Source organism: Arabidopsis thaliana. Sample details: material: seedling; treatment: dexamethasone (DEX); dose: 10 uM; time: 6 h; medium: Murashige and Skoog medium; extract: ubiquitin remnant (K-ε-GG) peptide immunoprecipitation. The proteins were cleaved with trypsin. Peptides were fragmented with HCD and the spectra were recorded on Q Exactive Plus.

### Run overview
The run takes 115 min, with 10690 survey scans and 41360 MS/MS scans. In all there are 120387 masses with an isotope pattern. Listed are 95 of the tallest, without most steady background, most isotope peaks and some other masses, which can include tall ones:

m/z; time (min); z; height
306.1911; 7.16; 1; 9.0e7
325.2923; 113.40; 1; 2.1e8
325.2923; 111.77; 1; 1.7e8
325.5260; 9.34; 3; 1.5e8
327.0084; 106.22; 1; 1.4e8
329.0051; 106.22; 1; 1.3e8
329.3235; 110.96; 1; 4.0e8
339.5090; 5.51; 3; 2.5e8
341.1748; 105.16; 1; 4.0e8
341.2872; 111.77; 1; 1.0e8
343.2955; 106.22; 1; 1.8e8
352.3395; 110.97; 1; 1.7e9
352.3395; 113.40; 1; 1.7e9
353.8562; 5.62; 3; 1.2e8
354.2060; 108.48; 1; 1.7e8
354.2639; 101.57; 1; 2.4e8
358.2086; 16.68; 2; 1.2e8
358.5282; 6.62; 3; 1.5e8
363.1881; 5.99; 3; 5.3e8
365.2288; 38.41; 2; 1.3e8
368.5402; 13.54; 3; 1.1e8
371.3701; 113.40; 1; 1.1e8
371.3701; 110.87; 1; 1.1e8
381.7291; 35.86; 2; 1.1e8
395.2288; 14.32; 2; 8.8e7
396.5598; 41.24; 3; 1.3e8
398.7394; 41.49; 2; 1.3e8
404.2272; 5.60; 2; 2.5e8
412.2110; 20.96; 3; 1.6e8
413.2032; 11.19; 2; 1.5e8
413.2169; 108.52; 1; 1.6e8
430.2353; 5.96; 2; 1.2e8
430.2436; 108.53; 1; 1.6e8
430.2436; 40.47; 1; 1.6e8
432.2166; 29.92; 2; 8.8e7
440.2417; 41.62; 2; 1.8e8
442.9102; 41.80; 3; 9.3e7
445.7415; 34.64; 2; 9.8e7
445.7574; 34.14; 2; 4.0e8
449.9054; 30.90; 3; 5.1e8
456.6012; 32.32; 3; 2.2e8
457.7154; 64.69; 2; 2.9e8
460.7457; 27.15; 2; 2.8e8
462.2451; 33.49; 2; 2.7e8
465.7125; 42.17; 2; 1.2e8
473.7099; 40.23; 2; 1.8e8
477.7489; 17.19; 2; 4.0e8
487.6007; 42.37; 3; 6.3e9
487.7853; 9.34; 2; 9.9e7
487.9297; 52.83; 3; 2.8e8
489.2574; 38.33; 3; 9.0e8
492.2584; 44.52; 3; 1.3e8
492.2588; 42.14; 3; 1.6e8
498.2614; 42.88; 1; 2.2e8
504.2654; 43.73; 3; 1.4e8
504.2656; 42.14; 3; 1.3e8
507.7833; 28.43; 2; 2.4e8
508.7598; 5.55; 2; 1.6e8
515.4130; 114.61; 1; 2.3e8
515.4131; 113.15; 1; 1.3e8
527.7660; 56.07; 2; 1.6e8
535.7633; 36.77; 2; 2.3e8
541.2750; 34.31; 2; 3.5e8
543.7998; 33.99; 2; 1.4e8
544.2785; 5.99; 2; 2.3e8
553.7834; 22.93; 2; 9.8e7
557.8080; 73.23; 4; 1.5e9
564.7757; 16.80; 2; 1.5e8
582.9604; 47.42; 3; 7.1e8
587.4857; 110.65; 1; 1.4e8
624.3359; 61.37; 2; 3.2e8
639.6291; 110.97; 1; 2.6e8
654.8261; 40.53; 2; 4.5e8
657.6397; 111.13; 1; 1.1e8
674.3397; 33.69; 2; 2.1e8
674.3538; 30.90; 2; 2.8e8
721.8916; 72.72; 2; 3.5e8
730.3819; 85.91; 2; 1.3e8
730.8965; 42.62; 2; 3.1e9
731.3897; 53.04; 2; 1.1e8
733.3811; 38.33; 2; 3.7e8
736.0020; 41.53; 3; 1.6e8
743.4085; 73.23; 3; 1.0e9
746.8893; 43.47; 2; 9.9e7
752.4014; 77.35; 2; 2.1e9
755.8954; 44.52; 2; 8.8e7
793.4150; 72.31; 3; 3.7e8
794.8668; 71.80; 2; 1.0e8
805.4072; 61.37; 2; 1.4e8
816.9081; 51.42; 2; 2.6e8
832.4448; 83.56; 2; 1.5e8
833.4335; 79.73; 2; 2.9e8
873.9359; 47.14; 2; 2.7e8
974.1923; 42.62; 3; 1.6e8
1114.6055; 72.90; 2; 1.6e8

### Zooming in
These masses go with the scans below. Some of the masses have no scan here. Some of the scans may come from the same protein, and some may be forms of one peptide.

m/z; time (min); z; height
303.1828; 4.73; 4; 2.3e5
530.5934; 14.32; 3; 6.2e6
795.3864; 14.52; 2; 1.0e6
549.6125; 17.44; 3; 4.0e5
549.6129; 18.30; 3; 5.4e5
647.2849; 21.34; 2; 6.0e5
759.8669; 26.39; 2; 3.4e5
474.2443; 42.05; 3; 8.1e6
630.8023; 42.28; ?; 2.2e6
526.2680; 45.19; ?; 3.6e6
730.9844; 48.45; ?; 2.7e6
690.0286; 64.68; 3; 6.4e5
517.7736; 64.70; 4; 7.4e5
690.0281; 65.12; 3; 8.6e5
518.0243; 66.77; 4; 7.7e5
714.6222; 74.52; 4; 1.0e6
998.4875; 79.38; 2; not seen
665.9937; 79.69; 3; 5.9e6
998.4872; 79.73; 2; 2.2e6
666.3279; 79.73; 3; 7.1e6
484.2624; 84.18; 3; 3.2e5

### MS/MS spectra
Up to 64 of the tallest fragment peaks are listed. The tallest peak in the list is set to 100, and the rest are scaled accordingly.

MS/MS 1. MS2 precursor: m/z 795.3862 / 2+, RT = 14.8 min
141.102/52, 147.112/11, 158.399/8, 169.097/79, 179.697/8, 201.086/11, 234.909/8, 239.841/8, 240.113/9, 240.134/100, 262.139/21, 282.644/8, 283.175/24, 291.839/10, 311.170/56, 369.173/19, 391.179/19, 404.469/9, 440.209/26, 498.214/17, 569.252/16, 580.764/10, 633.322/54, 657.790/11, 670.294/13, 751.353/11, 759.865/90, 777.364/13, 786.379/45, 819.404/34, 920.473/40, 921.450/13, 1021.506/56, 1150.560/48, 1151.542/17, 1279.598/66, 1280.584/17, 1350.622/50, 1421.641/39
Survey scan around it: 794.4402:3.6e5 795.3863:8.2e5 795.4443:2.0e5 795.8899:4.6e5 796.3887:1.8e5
Ranking: {"APAAEETTSVK[GG]EDK": "99%"}
Source protein: Co-chaperone protein p23-1 (P23-1, Q8L7U4)
Identified fragments: 147.112 y1+, 262.139 y2+, 391.179 y3+, 633.322 y4+, 920.473 y7+, 1021.506 y8+, 1150.560 y9+, 1279.598 y10+, 1350.622 y11+, 759.865 y13++, 169.097 b2+, 240.134 b3+, 311.170 b4+, 440.209 b5+, 569.252 b6+, 670.294 b7+, 751.353 y13-NH3++, 141.102 a2+, 283.175 a4+, 786.379 prec-H2O++, 201.086 int. AE, 369.173 int. PAAE, 498.214 int. PAAEE

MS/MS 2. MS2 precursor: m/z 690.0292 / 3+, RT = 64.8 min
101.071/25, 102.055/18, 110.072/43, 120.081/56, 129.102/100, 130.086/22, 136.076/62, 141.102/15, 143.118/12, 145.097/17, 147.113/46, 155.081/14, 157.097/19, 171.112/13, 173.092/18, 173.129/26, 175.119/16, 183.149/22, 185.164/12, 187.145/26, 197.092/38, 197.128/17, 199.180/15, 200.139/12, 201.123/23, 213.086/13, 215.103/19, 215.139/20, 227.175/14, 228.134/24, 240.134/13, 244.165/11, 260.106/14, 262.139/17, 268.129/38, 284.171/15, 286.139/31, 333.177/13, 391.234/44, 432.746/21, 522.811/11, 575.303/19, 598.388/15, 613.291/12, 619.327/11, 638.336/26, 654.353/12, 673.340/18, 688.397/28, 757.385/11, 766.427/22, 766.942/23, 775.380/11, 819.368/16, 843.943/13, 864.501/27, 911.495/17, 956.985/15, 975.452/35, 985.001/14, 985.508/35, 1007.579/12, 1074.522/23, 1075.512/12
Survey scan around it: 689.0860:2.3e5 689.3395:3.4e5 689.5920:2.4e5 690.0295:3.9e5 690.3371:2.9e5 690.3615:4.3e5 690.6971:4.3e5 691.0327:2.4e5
Ranking: {"VGPENHVYELK[GG]LELADK": "90%"}
Source protein: Co-chaperone protein p23-1 (P23-1, Q8L7U4)
Identified fragments: 147.113 y1+, 262.139 y2+, 333.177 y3+, 575.303 y5+, 985.001 y16++, 157.097 b2+, 130.086 y1-NH3+, 129.102 a2+, 102.055 Imm-E, 110.072 Imm-H, 136.076 Imm-Y

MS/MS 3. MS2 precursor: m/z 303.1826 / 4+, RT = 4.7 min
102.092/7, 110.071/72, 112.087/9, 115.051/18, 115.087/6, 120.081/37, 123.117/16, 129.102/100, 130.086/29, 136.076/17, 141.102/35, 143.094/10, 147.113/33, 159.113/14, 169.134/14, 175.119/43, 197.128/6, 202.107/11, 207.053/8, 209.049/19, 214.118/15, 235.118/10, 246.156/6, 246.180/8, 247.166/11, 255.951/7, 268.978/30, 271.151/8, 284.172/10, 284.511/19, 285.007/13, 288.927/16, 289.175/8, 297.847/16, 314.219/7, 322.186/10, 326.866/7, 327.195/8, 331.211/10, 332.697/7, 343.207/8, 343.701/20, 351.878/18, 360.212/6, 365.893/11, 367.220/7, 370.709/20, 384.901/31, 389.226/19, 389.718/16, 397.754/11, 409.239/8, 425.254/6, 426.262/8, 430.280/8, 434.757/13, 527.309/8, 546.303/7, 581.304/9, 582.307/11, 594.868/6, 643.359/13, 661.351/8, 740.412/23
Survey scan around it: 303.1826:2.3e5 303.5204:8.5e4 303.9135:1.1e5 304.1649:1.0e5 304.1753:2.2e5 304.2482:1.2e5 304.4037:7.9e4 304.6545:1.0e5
Ranking: {"VK[GG]KPPHYVK": "90%", "VKK[GG]PPHYVK": "10%"}
Too few site-determining ions to place the modification firmly.
Source protein: Co-chaperone protein p23-1 (P23-1, Q8L7U4)
Identified fragments for the first candidate: 147.113 y1+, 246.180 y2+, 409.239 y3+, 546.303 y4+, 643.359 y5+, 322.186 y5++, 740.412 y6+, 370.709 y6++, 434.757 y7++, 129.102 y1-H2O+, 130.086 y1-NH3+, 314.219 a2+, 110.071 Imm-H, 136.076 Imm-Y

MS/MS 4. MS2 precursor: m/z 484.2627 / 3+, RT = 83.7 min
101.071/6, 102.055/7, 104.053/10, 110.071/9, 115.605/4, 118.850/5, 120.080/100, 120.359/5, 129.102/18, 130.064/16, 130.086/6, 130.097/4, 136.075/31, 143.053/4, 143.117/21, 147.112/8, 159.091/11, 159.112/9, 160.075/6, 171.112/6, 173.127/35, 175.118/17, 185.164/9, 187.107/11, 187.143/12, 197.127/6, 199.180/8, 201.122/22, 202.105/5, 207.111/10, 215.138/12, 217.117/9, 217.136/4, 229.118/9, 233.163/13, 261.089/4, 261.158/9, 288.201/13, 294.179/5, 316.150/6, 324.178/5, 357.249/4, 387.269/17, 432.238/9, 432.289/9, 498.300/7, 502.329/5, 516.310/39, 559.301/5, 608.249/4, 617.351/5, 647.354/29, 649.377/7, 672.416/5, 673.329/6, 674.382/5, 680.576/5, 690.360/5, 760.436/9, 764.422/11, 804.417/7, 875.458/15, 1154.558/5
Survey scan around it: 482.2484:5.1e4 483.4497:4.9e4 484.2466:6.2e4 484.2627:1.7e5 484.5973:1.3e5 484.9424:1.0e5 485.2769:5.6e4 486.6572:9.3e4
Ranking: {"VSFK[GG]DIMEVLR": "99%"}
Source protein: Calcineurin-like protein (Q8LBK7)
Identified fragments: 175.118 y1+, 288.201 y2+, 387.269 y3+, 516.310 y4+, 647.354 y5+, 324.178 y5++, 760.436 y6+, 875.458 y7+, 559.301 y8++, 187.107 b2+, 804.417 b6+, 498.300 y4-H2O+, 673.329 b5-H2O+, 159.112 a2+, 201.122 int. DI-CO, 229.118 int. DI, 261.089 int. ME, 102.055 Imm-E, 104.053 Imm-M, 120.080 Imm-F

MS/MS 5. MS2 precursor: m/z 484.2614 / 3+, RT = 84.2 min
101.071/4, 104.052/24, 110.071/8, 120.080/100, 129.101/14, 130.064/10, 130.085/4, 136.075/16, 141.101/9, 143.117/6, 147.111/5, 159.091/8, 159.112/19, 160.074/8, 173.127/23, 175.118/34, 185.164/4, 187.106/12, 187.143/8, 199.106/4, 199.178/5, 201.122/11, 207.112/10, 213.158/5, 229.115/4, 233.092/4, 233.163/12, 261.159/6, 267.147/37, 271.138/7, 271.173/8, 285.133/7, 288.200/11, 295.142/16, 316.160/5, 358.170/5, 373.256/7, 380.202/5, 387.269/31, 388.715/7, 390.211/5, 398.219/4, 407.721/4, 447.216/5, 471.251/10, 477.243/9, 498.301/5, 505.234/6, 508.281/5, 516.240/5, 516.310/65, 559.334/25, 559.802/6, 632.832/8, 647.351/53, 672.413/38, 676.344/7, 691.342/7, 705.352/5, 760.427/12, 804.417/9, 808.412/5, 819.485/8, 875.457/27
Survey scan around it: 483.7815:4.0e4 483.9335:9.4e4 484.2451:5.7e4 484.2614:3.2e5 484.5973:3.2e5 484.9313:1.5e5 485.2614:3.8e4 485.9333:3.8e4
The same precursor as scan 4. Recurring here: scan 4's b6+, y1+, y2+, y3+, y4+, y5+, y6+ and y7+.
Ranking: {"VSFK[GG]DIMEVLR": "99%"}
Source protein: Calcineurin-like protein (Q8LBK7)
Identified fragments: 175.118 y1+, 288.200 y2+, 387.269 y3+, 516.310 y4+, 647.351 y5+, 760.427 y6+, 875.457 y7+, 632.832 y9++, 676.344 y10++, 187.106 b2+, 691.342 b5+, 804.417 b6+, 271.173 y2-NH3+, 498.301 y4-H2O+, 316.160 b3-H2O+, 159.112 a2+, 185.164 int. VL-CO, 201.122 int. DI-CO, 213.158 int. VL, 229.115 int. DI, 358.170 int. K[GG]D, 390.211 int. FK[GG], 471.251 int. K[GG]DI, 477.243 int. SFK[GG], 505.234 int. FK[GG]D, 104.052 Imm-M, 120.080 Imm-F

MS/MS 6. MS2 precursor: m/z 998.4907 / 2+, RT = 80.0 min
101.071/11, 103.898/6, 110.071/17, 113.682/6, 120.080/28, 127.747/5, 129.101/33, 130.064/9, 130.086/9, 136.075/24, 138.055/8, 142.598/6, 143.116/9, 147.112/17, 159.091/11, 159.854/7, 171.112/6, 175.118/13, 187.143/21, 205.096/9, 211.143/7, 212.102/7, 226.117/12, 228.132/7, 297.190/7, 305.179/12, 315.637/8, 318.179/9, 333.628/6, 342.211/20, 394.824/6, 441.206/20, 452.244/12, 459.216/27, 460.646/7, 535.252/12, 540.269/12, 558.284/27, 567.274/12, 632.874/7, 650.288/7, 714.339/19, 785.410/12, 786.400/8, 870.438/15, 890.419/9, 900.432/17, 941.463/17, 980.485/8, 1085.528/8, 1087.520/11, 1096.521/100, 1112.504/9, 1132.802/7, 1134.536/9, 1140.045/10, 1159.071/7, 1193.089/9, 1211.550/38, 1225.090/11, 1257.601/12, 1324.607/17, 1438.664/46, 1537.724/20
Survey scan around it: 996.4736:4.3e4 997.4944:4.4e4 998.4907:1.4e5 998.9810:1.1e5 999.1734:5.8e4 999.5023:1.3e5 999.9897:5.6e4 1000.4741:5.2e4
Ranking: {"DTK[GG]VNLDPEGVFDFSAK": "99%"}
Source protein: Co-chaperone protein p23-1 (P23-1, Q8L7U4)
Identified fragments: 147.112 y1+, 305.179 y3+, 452.244 y4+, 567.274 y5+, 714.339 y6+, 870.438 y8+, 1096.521 y10+, 1211.550 y11+, 1438.664 y13+, 1537.724 y14+, 459.216 b3+, 558.284 b4+, 785.410 b6+, 900.432 b7+, 129.101 y1-H2O+, 130.086 y1-NH3+, 441.206 b3-H2O+, 540.269 b4-H2O+, 228.132 int. NL, 342.211 int. K[GG]V, 120.080 Imm-F

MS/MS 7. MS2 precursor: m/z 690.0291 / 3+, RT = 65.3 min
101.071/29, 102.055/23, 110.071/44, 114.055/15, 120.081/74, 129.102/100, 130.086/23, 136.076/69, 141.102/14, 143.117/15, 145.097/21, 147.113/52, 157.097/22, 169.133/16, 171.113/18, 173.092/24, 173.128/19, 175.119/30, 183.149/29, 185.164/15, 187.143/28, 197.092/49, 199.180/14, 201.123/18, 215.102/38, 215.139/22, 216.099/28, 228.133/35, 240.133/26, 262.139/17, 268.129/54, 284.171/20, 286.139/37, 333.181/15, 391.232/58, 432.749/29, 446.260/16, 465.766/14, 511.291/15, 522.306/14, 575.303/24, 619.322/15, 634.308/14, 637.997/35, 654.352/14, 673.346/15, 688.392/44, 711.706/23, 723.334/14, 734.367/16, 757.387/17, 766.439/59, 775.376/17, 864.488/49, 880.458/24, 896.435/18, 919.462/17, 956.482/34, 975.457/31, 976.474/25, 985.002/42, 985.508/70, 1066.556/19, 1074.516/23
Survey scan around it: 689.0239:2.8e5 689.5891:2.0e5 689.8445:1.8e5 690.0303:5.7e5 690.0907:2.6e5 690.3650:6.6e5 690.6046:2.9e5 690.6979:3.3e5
Same precursor as scan 2. Recurring here: that scan's b2+, y1+, y2+, y3+, y5+ and y16++.
Ranking: {"VGPENHVYELK[GG]LELADK": "99%"}
Source protein: Co-chaperone protein p23-1 (P23-1, Q8L7U4)
Identified fragments: 147.113 y1+, 262.139 y2+, 333.181 y3+, 446.260 y4+, 575.303 y5+, 688.392 y6+, 465.766 y7++, 522.306 y8++, 637.997 y15+++, 985.002 y16++, 157.097 b2+, 130.086 y1-NH3+, 129.102 a2+, 102.055 Imm-E, 110.071 Imm-H, 136.076 Imm-Y, 985.508 y16++ 13C

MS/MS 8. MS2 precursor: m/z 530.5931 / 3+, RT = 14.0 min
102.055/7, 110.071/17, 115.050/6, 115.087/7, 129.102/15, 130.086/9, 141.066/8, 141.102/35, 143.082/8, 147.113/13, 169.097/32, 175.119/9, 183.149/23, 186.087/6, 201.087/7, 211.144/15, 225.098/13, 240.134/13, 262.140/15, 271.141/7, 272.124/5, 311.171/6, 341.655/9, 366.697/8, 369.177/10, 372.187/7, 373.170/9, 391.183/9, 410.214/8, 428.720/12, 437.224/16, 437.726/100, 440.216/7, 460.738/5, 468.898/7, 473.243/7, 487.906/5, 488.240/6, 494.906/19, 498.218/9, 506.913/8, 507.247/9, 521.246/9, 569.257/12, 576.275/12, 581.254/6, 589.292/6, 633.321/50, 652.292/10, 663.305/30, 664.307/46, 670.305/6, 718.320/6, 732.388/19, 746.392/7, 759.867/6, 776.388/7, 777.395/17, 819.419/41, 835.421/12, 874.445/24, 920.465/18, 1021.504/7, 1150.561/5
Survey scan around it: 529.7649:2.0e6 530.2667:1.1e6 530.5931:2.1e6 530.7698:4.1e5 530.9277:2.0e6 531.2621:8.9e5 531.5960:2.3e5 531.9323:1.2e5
Same neutral mass as scan 1, in a different charge state. Shared peaks include scan 1's b7+, y1+, y2+, y3+, y4+, y7+, y9+ and y13++.
Ranking: {"APAAEETTSVK[GG]EDK": "99%"}
Source protein: Co-chaperone protein p23-1 (P23-1, Q8L7U4)
Identified fragments: 147.113 y1+, 262.140 y2+, 391.183 y3+, 633.321 y4+, 732.388 y5+, 366.697 y5++, 819.419 y6+, 410.214 y6++, 920.465 y7+, 460.738 y7++, 1150.561 y9+, 759.867 y13++, 506.913 y13+++, 169.097 b2+, 240.134 b3+, 311.171 b4+, 440.216 b5+, 569.257 b6+, 670.305 b7+, 129.102 y1-H2O+, 130.086 y1-NH3+, 373.170 y3-H2O+, 652.292 b7-H2O+, 141.102 a2+, 272.124 int. AAE, 369.177 int. PAAE, 498.218 int. PAAEE, 102.055 Imm-E, 507.247 y13+++ 13C

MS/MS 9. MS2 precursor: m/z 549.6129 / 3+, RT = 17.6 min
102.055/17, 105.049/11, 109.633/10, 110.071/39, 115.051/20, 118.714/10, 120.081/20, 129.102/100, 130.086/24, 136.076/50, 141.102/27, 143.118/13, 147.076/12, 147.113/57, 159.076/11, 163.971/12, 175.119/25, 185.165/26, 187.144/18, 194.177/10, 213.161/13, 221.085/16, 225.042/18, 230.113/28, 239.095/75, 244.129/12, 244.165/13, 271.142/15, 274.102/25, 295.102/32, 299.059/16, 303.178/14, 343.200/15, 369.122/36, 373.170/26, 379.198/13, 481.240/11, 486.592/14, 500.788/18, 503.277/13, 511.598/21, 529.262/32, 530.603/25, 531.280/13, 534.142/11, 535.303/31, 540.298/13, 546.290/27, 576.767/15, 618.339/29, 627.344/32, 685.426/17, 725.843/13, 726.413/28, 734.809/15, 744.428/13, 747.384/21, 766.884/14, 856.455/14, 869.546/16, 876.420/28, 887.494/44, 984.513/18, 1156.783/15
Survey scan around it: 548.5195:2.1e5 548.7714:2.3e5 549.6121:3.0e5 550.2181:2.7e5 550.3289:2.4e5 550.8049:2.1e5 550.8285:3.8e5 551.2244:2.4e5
Ranking: {"KDDAVK[GG]EEGLATEK": "85%", "something unlisted": "15%"}
Source protein: Co-chaperone protein p23-1 (P23-1, Q8L7U4)
Identified fragments: 147.113 y1+, 618.339 y6+, 747.384 y7+, 876.420 y8+, 244.129 b2+, 529.262 b5+, 129.102 y1-H2O+, 130.086 y1-NH3+, 102.055 Imm-E

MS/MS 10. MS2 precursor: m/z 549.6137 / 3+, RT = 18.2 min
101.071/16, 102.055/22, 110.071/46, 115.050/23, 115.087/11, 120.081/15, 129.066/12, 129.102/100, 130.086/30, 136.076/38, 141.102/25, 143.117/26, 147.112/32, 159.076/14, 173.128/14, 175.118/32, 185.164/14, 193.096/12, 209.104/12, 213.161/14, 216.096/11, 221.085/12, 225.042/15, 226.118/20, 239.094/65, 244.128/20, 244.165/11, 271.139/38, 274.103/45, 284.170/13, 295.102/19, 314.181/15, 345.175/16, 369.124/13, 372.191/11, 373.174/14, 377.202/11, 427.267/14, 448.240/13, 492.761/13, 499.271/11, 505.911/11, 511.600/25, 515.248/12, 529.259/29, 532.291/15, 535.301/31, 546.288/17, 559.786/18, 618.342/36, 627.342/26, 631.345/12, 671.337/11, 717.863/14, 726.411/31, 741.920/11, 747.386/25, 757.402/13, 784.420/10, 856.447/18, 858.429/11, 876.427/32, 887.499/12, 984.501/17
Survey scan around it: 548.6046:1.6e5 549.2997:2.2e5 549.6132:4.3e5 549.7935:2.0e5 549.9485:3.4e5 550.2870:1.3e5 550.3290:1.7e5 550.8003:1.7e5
Same precursor as scan 9. Recurring here: scan 9's b2+, b5+, y1+, y6+, y7+ and y8+.
Ranking: {"KDDAVK[GG]EEGLATEK": "99%"}
Source protein: Co-chaperone protein p23-1 (P23-1, Q8L7U4)
Identified fragments: 147.112 y1+, 377.202 y3+, 448.240 y4+, 618.342 y6+, 747.386 y7+, 876.427 y8+, 559.786 y9++, 244.128 b2+, 529.259 b5+, 515.248 b8++, 129.102 y1-H2O+, 130.086 y1-NH3+, 226.118 b2-H2O+, 102.055 Imm-E

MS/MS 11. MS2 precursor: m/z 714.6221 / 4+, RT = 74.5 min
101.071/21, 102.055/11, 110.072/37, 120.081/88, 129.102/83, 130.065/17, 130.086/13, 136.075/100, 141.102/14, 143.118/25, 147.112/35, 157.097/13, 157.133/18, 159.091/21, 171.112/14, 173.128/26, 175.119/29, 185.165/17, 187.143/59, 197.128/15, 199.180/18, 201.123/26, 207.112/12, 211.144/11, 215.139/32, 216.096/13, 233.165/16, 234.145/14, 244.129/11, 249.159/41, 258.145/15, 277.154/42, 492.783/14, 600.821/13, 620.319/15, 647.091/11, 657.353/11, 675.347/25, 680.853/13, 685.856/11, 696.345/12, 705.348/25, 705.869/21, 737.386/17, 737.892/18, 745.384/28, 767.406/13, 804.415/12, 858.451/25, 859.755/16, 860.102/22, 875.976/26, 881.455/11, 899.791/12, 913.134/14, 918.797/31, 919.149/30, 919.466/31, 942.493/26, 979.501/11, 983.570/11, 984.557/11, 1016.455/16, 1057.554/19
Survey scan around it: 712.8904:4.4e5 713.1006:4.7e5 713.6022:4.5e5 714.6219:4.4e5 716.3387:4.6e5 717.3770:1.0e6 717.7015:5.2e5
Ranking: {"VGPENHVYELK[GG]LELADKVNVEESK at M+2": "75%", "VGPENHVYELKLELADK[GG]VNVEESK at M+2": "10%", "something unlisted": "15%"}
Too few site-determining ions to place the modification firmly.
Source protein: Co-chaperone protein p23-1 (P23-1, Q8L7U4)
Identified fragments for the first candidate: 147.112 y1+, 234.145 y2+, 705.348 y6+, 804.415 y7+, 680.853 y12++, 737.386 y13++, 858.451 y14++, 899.791 y22+++, 918.797 y23+++, 157.097 b2+, 130.086 y1-NH3+, 129.102 a2+, 102.055 Imm-E, 110.072 Imm-H, 136.075 Imm-Y, 737.892 y13++ 13C

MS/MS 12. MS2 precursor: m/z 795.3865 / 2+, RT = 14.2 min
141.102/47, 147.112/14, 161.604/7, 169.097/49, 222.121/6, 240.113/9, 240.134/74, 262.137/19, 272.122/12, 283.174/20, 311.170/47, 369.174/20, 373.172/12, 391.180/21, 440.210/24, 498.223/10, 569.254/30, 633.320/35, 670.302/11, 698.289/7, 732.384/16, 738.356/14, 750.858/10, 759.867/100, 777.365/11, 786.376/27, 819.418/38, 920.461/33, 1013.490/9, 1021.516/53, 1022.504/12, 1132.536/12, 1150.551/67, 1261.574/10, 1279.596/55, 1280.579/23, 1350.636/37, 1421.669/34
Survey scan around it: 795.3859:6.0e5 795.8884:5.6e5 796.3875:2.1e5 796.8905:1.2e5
Same precursor as scan 1. Recurring here: that scan's y3+, y4+, y7+, y8+, y9+, y10+, y11+ and y13++.
Ranking: {"APAAEETTSVK[GG]EDK": "99%"}
Source protein: Co-chaperone protein p23-1 (P23-1, Q8L7U4)
Identified fragments: 147.112 y1+, 262.137 y2+, 391.180 y3+, 633.320 y4+, 732.384 y5+, 819.418 y6+, 920.461 y7+, 1021.516 y8+, 1150.551 y9+, 1279.596 y10+, 1350.636 y11+, 1421.669 y12+, 759.867 y13++, 169.097 b2+, 240.134 b3+, 311.170 b4+, 440.210 b5+, 569.254 b6+, 670.302 b7+, 373.172 y3-H2O+, 1132.536 y9-H2O+, 1261.574 y10-H2O+, 750.858 y13-H2O++, 222.121 b3-H2O+, 141.102 a2+, 283.174 a4+, 786.376 prec-H2O++, 272.122 int. AAE, 369.174 int. PAAE

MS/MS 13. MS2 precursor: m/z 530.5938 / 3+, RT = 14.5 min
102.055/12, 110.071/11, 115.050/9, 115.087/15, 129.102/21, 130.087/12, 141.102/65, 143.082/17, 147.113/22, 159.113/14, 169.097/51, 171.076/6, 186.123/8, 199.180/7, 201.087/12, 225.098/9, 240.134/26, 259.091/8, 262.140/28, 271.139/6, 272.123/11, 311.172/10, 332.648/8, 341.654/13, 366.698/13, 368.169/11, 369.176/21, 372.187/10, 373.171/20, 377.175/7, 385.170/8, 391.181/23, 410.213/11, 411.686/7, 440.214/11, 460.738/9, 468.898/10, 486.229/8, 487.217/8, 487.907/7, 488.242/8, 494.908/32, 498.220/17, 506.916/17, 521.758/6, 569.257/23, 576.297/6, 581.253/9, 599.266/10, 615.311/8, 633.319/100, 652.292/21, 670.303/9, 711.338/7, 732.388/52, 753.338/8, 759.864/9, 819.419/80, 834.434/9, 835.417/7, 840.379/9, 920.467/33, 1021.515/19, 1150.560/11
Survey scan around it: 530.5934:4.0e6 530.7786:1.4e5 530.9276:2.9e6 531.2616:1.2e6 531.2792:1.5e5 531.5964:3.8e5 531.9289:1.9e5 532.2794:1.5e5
Same neutral mass as scan 12, in a different charge state and at about the same time. The peaks in common include that scan's y3+, y4+, y5+, y6+, y7+, y8+, y9+ and y13++.
Ranking: {"APAAEETTSVK[GG]EDK": "99%"}
Source protein: Co-chaperone protein p23-1 (P23-1, Q8L7U4)
Identified fragments: 147.113 y1+, 262.140 y2+, 391.181 y3+, 633.319 y4+, 732.388 y5+, 366.698 y5++, 819.419 y6+, 410.213 y6++, 920.467 y7+, 460.738 y7++, 1021.515 y8+, 1150.560 y9+, 711.338 y12++, 759.864 y13++, 506.916 y13+++, 169.097 b2+, 240.134 b3+, 311.172 b4+, 440.214 b5+, 569.257 b6+, 670.303 b7+, 129.102 y1-H2O+, 130.087 y1-NH3+, 373.171 y3-H2O+, 615.311 y4-H2O+, 652.292 b7-H2O+, 753.338 b8-H2O+, 840.379 b9-H2O+, 141.102 a2+, 115.087 int. AA-CO, 143.082 int. AA, 201.087 int. AE, 259.091 int. EE, 272.123 int. AAE, 369.176 int. PAAE, 372.187 int. K[GG]E, 487.217 int. K[GG]ED, 498.220 int. PAAEE, 599.266 int. PAAEET, 102.055 Imm-E

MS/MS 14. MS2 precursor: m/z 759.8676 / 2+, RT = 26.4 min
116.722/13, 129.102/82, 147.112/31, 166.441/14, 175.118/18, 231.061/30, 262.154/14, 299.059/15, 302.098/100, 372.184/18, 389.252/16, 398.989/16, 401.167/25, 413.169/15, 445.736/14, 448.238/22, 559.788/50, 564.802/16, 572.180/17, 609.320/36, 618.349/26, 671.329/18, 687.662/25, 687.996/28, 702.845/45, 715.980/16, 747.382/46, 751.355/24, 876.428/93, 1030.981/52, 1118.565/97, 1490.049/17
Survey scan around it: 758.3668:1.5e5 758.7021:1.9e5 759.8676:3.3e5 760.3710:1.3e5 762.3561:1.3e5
Relative to scan 9, this peptide measures about 128.10 Da lighter. Recurring here: that scan's y1+, y6+, y7+ and y8+. Shifted by that mass: scan 9's b5+ to 401.167 (b4+ here).
Ranking: {"DDAVK[GG]EEGLATEK": "99%"}
Source protein: Co-chaperone protein p23-1 (P23-1, Q8L7U4)
Identified fragments: 147.112 y1+, 448.238 y4+, 618.349 y6+, 747.382 y7+, 876.428 y8+, 1118.565 y9+, 559.788 y9++, 609.320 y10++, 231.061 b2+, 302.098 b3+, 401.167 b4+, 129.102 y1-H2O+, 751.355 prec-NH3++, 372.184 int. K[GG]E

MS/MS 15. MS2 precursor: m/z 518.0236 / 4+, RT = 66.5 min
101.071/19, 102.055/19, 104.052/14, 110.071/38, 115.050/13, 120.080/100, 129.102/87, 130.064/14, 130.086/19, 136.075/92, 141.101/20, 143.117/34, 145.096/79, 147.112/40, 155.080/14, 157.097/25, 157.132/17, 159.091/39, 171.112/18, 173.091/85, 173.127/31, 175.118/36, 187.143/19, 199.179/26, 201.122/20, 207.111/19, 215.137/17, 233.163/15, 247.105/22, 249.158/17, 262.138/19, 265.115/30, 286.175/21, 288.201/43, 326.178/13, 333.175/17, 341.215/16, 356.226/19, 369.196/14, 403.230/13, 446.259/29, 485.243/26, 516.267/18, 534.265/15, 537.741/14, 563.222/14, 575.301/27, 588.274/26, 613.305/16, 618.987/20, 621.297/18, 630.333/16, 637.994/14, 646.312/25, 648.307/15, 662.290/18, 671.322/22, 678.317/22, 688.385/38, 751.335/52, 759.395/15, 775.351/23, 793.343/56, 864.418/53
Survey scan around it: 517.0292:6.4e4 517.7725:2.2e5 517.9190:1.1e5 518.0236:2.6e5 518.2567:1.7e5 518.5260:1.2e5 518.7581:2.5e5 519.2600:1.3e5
Ranking: {"VGPENHVYELK[GG]LELADK at M+1": "90%"}
Source protein: Co-chaperone protein p23-1 (P23-1, Q8L7U4)
Identified fragments: 147.112 y1+, 262.138 y2+, 333.175 y3+, 446.259 y4+, 575.301 y5+, 688.385 y6+, 637.994 y15+++, 157.097 b2+, 130.086 y1-NH3+, 129.102 a2+, 102.055 Imm-E, 110.071 Imm-H, 136.075 Imm-Y

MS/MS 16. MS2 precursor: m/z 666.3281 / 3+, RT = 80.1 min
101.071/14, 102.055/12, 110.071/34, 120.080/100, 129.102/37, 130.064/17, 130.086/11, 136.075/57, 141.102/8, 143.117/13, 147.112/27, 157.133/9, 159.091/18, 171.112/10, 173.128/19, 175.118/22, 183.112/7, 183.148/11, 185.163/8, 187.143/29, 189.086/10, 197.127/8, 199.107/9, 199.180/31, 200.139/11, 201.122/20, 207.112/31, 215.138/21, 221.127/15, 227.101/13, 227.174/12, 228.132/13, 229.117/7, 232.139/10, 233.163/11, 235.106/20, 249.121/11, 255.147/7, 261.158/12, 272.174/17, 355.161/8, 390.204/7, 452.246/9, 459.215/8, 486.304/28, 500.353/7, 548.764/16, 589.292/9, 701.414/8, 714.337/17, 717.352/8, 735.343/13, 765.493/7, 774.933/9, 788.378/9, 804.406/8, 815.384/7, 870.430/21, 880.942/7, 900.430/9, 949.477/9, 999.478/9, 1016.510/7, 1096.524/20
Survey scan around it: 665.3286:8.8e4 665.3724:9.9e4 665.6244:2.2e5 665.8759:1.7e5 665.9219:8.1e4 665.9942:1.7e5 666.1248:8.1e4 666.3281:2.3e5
Ranking: {"DTK[GG]VNLDPEGVFDFSAK at M+1": "90%"}
Source protein: Co-chaperone protein p23-1 (P23-1, Q8L7U4)
Identified fragments: 147.112 y1+, 452.246 y4+, 714.337 y6+, 870.430 y8+, 999.478 y9+, 1096.524 y10+, 548.764 y10++, 459.215 b3+, 900.430 b7+, 129.102 y1-H2O+, 130.086 y1-NH3+, 200.139 y2-H2O+, 201.122 y2-NH3+, 189.086 a2+, 102.055 Imm-E, 120.080 Imm-F

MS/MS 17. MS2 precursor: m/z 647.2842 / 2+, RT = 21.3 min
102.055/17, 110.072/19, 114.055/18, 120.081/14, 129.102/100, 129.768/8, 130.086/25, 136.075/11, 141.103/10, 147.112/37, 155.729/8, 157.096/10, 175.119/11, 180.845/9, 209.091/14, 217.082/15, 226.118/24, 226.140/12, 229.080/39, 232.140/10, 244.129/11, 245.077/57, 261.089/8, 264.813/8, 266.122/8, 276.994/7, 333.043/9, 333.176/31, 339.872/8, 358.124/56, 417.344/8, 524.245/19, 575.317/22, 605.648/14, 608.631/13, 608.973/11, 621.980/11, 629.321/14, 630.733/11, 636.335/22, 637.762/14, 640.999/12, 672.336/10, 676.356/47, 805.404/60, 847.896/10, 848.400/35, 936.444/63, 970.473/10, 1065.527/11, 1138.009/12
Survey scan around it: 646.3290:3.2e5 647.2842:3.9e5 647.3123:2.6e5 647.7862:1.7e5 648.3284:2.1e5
Ranking: {"[Acetyl]-ADEMETK[GG]GEK": "99%"}
Source protein: Dolichol-phosphate mannosyltransferase subunit 1 (DPMS1, Q9LM93)
Identified fragments: 147.112 y1+, 333.176 y3+, 575.317 y4+, 676.356 y5+, 805.404 y6+, 936.444 y7+, 114.055 b1+, 229.080 b2+, 358.124 b3+, 129.102 y1-H2O+, 130.086 y1-NH3+, 524.245 y8-H2O++, 102.055 Imm-E

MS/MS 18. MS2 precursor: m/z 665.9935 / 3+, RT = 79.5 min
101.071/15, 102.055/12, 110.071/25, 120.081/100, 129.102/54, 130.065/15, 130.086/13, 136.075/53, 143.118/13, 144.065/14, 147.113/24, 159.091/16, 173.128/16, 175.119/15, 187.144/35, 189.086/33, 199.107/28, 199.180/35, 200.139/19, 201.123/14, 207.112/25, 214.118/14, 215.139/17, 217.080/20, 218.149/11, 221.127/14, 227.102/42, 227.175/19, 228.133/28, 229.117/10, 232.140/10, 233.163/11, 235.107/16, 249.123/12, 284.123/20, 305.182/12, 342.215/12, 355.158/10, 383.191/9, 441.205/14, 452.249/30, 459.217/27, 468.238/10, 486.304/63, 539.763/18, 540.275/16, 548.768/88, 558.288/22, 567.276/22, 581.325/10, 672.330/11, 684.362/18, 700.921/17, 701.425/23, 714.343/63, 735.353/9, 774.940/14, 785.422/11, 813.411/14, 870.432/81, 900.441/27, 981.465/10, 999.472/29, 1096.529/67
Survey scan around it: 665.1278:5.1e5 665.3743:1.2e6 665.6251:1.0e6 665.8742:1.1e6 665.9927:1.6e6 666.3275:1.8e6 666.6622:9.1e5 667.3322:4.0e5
The same neutral mass as scan 6, at another charge and at about the same time. The peaks in common include scan 6's b7+, y1+, y3+, y4+, y5+, y6+, y8+ and y10+.
Ranking: {"DTK[GG]VNLDPEGVFDFSAK": "99%"}
Source protein: Co-chaperone protein p23-1 (P23-1, Q8L7U4)
Identified fragments: 147.113 y1+, 218.149 y2+, 305.182 y3+, 452.249 y4+, 567.276 y5+, 714.343 y6+, 813.411 y7+, 870.432 y8+, 999.472 y9+, 1096.529 y10+, 548.768 y10++, 217.080 b2+, 459.217 b3+, 558.288 b4+, 672.330 b5+, 785.422 b6+, 900.441 b7+, 129.102 y1-H2O+, 130.086 y1-NH3+, 200.139 y2-H2O+, 201.123 y2-NH3+, 981.465 y9-H2O+, 539.763 y10-H2O++, 441.205 b3-H2O+, 540.275 b4-H2O+, 189.086 a2+, 199.107 int. PE-CO, 207.112 int. FS-CO, 214.118 int. VN, 227.102 int. PE, 228.133 int. NL, 229.117 int. LD, 235.107 int. FS, 284.123 int. PEG, 342.215 int. K[GG]V, 383.191 int. PEGV, 102.055 Imm-E, 120.081 Imm-F

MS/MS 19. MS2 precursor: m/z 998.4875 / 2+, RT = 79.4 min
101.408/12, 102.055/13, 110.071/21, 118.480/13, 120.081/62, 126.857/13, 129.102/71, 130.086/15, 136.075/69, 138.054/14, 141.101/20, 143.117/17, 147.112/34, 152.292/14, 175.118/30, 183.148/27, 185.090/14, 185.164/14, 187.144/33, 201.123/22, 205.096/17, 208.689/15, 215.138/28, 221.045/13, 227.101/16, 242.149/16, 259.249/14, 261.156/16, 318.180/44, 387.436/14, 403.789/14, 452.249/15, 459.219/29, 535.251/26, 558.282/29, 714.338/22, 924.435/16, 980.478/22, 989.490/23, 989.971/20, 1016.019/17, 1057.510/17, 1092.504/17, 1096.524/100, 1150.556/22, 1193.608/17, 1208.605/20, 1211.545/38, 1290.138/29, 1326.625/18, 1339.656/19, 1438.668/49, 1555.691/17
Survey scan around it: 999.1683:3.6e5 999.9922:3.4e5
The same neutral mass as scan 18, at another charge and at about the same time. Recurring here: that scan's b3+, b4+, y1+, y4+, y6+ and y10+.
Ranking: {"DTK[GG]VNLDPEGVFDFSAK": "90%"}
Source protein: Co-chaperone protein p23-1 (P23-1, Q8L7U4)
Identified fragments: 147.112 y1+, 452.249 y4+, 714.338 y6+, 1096.524 y10+, 1211.545 y11+, 1438.668 y13+, 459.219 b3+, 558.282 b4+, 129.102 y1-H2O+, 130.086 y1-NH3+, 201.123 y2-NH3+, 980.478 b8-NH3+, 989.490 prec-H2O++, 989.971 prec-NH3++, 102.055 Imm-E, 120.081 Imm-F

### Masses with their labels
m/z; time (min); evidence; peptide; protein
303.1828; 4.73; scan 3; VK[GG]KPPHYVK (site uncertain); P23-1
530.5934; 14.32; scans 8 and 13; APAAEETTSVK[GG]EDK; P23-1
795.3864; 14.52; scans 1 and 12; APAAEETTSVK[GG]EDK; P23-1
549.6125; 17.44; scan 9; KDDAVK[GG]EEGLATEK; P23-1
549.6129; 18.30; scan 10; KDDAVK[GG]EEGLATEK; P23-1
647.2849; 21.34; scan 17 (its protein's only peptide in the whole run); [Acetyl]-ADEMETK[GG]GEK; DPMS1 (rests on one peptide)
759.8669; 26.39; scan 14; DDAVK[GG]EEGLATEK; P23-1
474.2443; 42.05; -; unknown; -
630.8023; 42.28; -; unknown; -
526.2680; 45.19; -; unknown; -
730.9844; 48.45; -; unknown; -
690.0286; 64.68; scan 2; VGPENHVYELK[GG]LELADK; P23-1
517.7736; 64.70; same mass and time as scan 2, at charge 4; VGPENHVYELK[GG]LELADK; P23-1
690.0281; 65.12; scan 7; VGPENHVYELK[GG]LELADK; P23-1
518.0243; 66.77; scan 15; VGPENHVYELK[GG]LELADK at M+1; P23-1
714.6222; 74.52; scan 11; VGPENHVYELK[GG]LELADKVNVEESK at M+2 (site uncertain); P23-1
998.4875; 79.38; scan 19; DTK[GG]VNLDPEGVFDFSAK; P23-1
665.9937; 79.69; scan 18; DTK[GG]VNLDPEGVFDFSAK; P23-1
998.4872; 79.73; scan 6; DTK[GG]VNLDPEGVFDFSAK; P23-1
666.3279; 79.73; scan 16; DTK[GG]VNLDPEGVFDFSAK at M+1; P23-1
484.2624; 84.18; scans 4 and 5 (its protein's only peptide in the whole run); VSFK[GG]DIMEVLR; Calcineurin-like protein (Q8LBK7) (rests on one peptide)

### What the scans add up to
- Scans 1, 2, 3, 6, 7, 8, 9, 10, 11, 12, 13, 14, 15, 16, 18 and 19: 7 peptides of Co-chaperone protein p23-1 (P23-1, Q8L7U4). These scans cover residues 27-67, 93-101 and 214-241 of its 241 residues.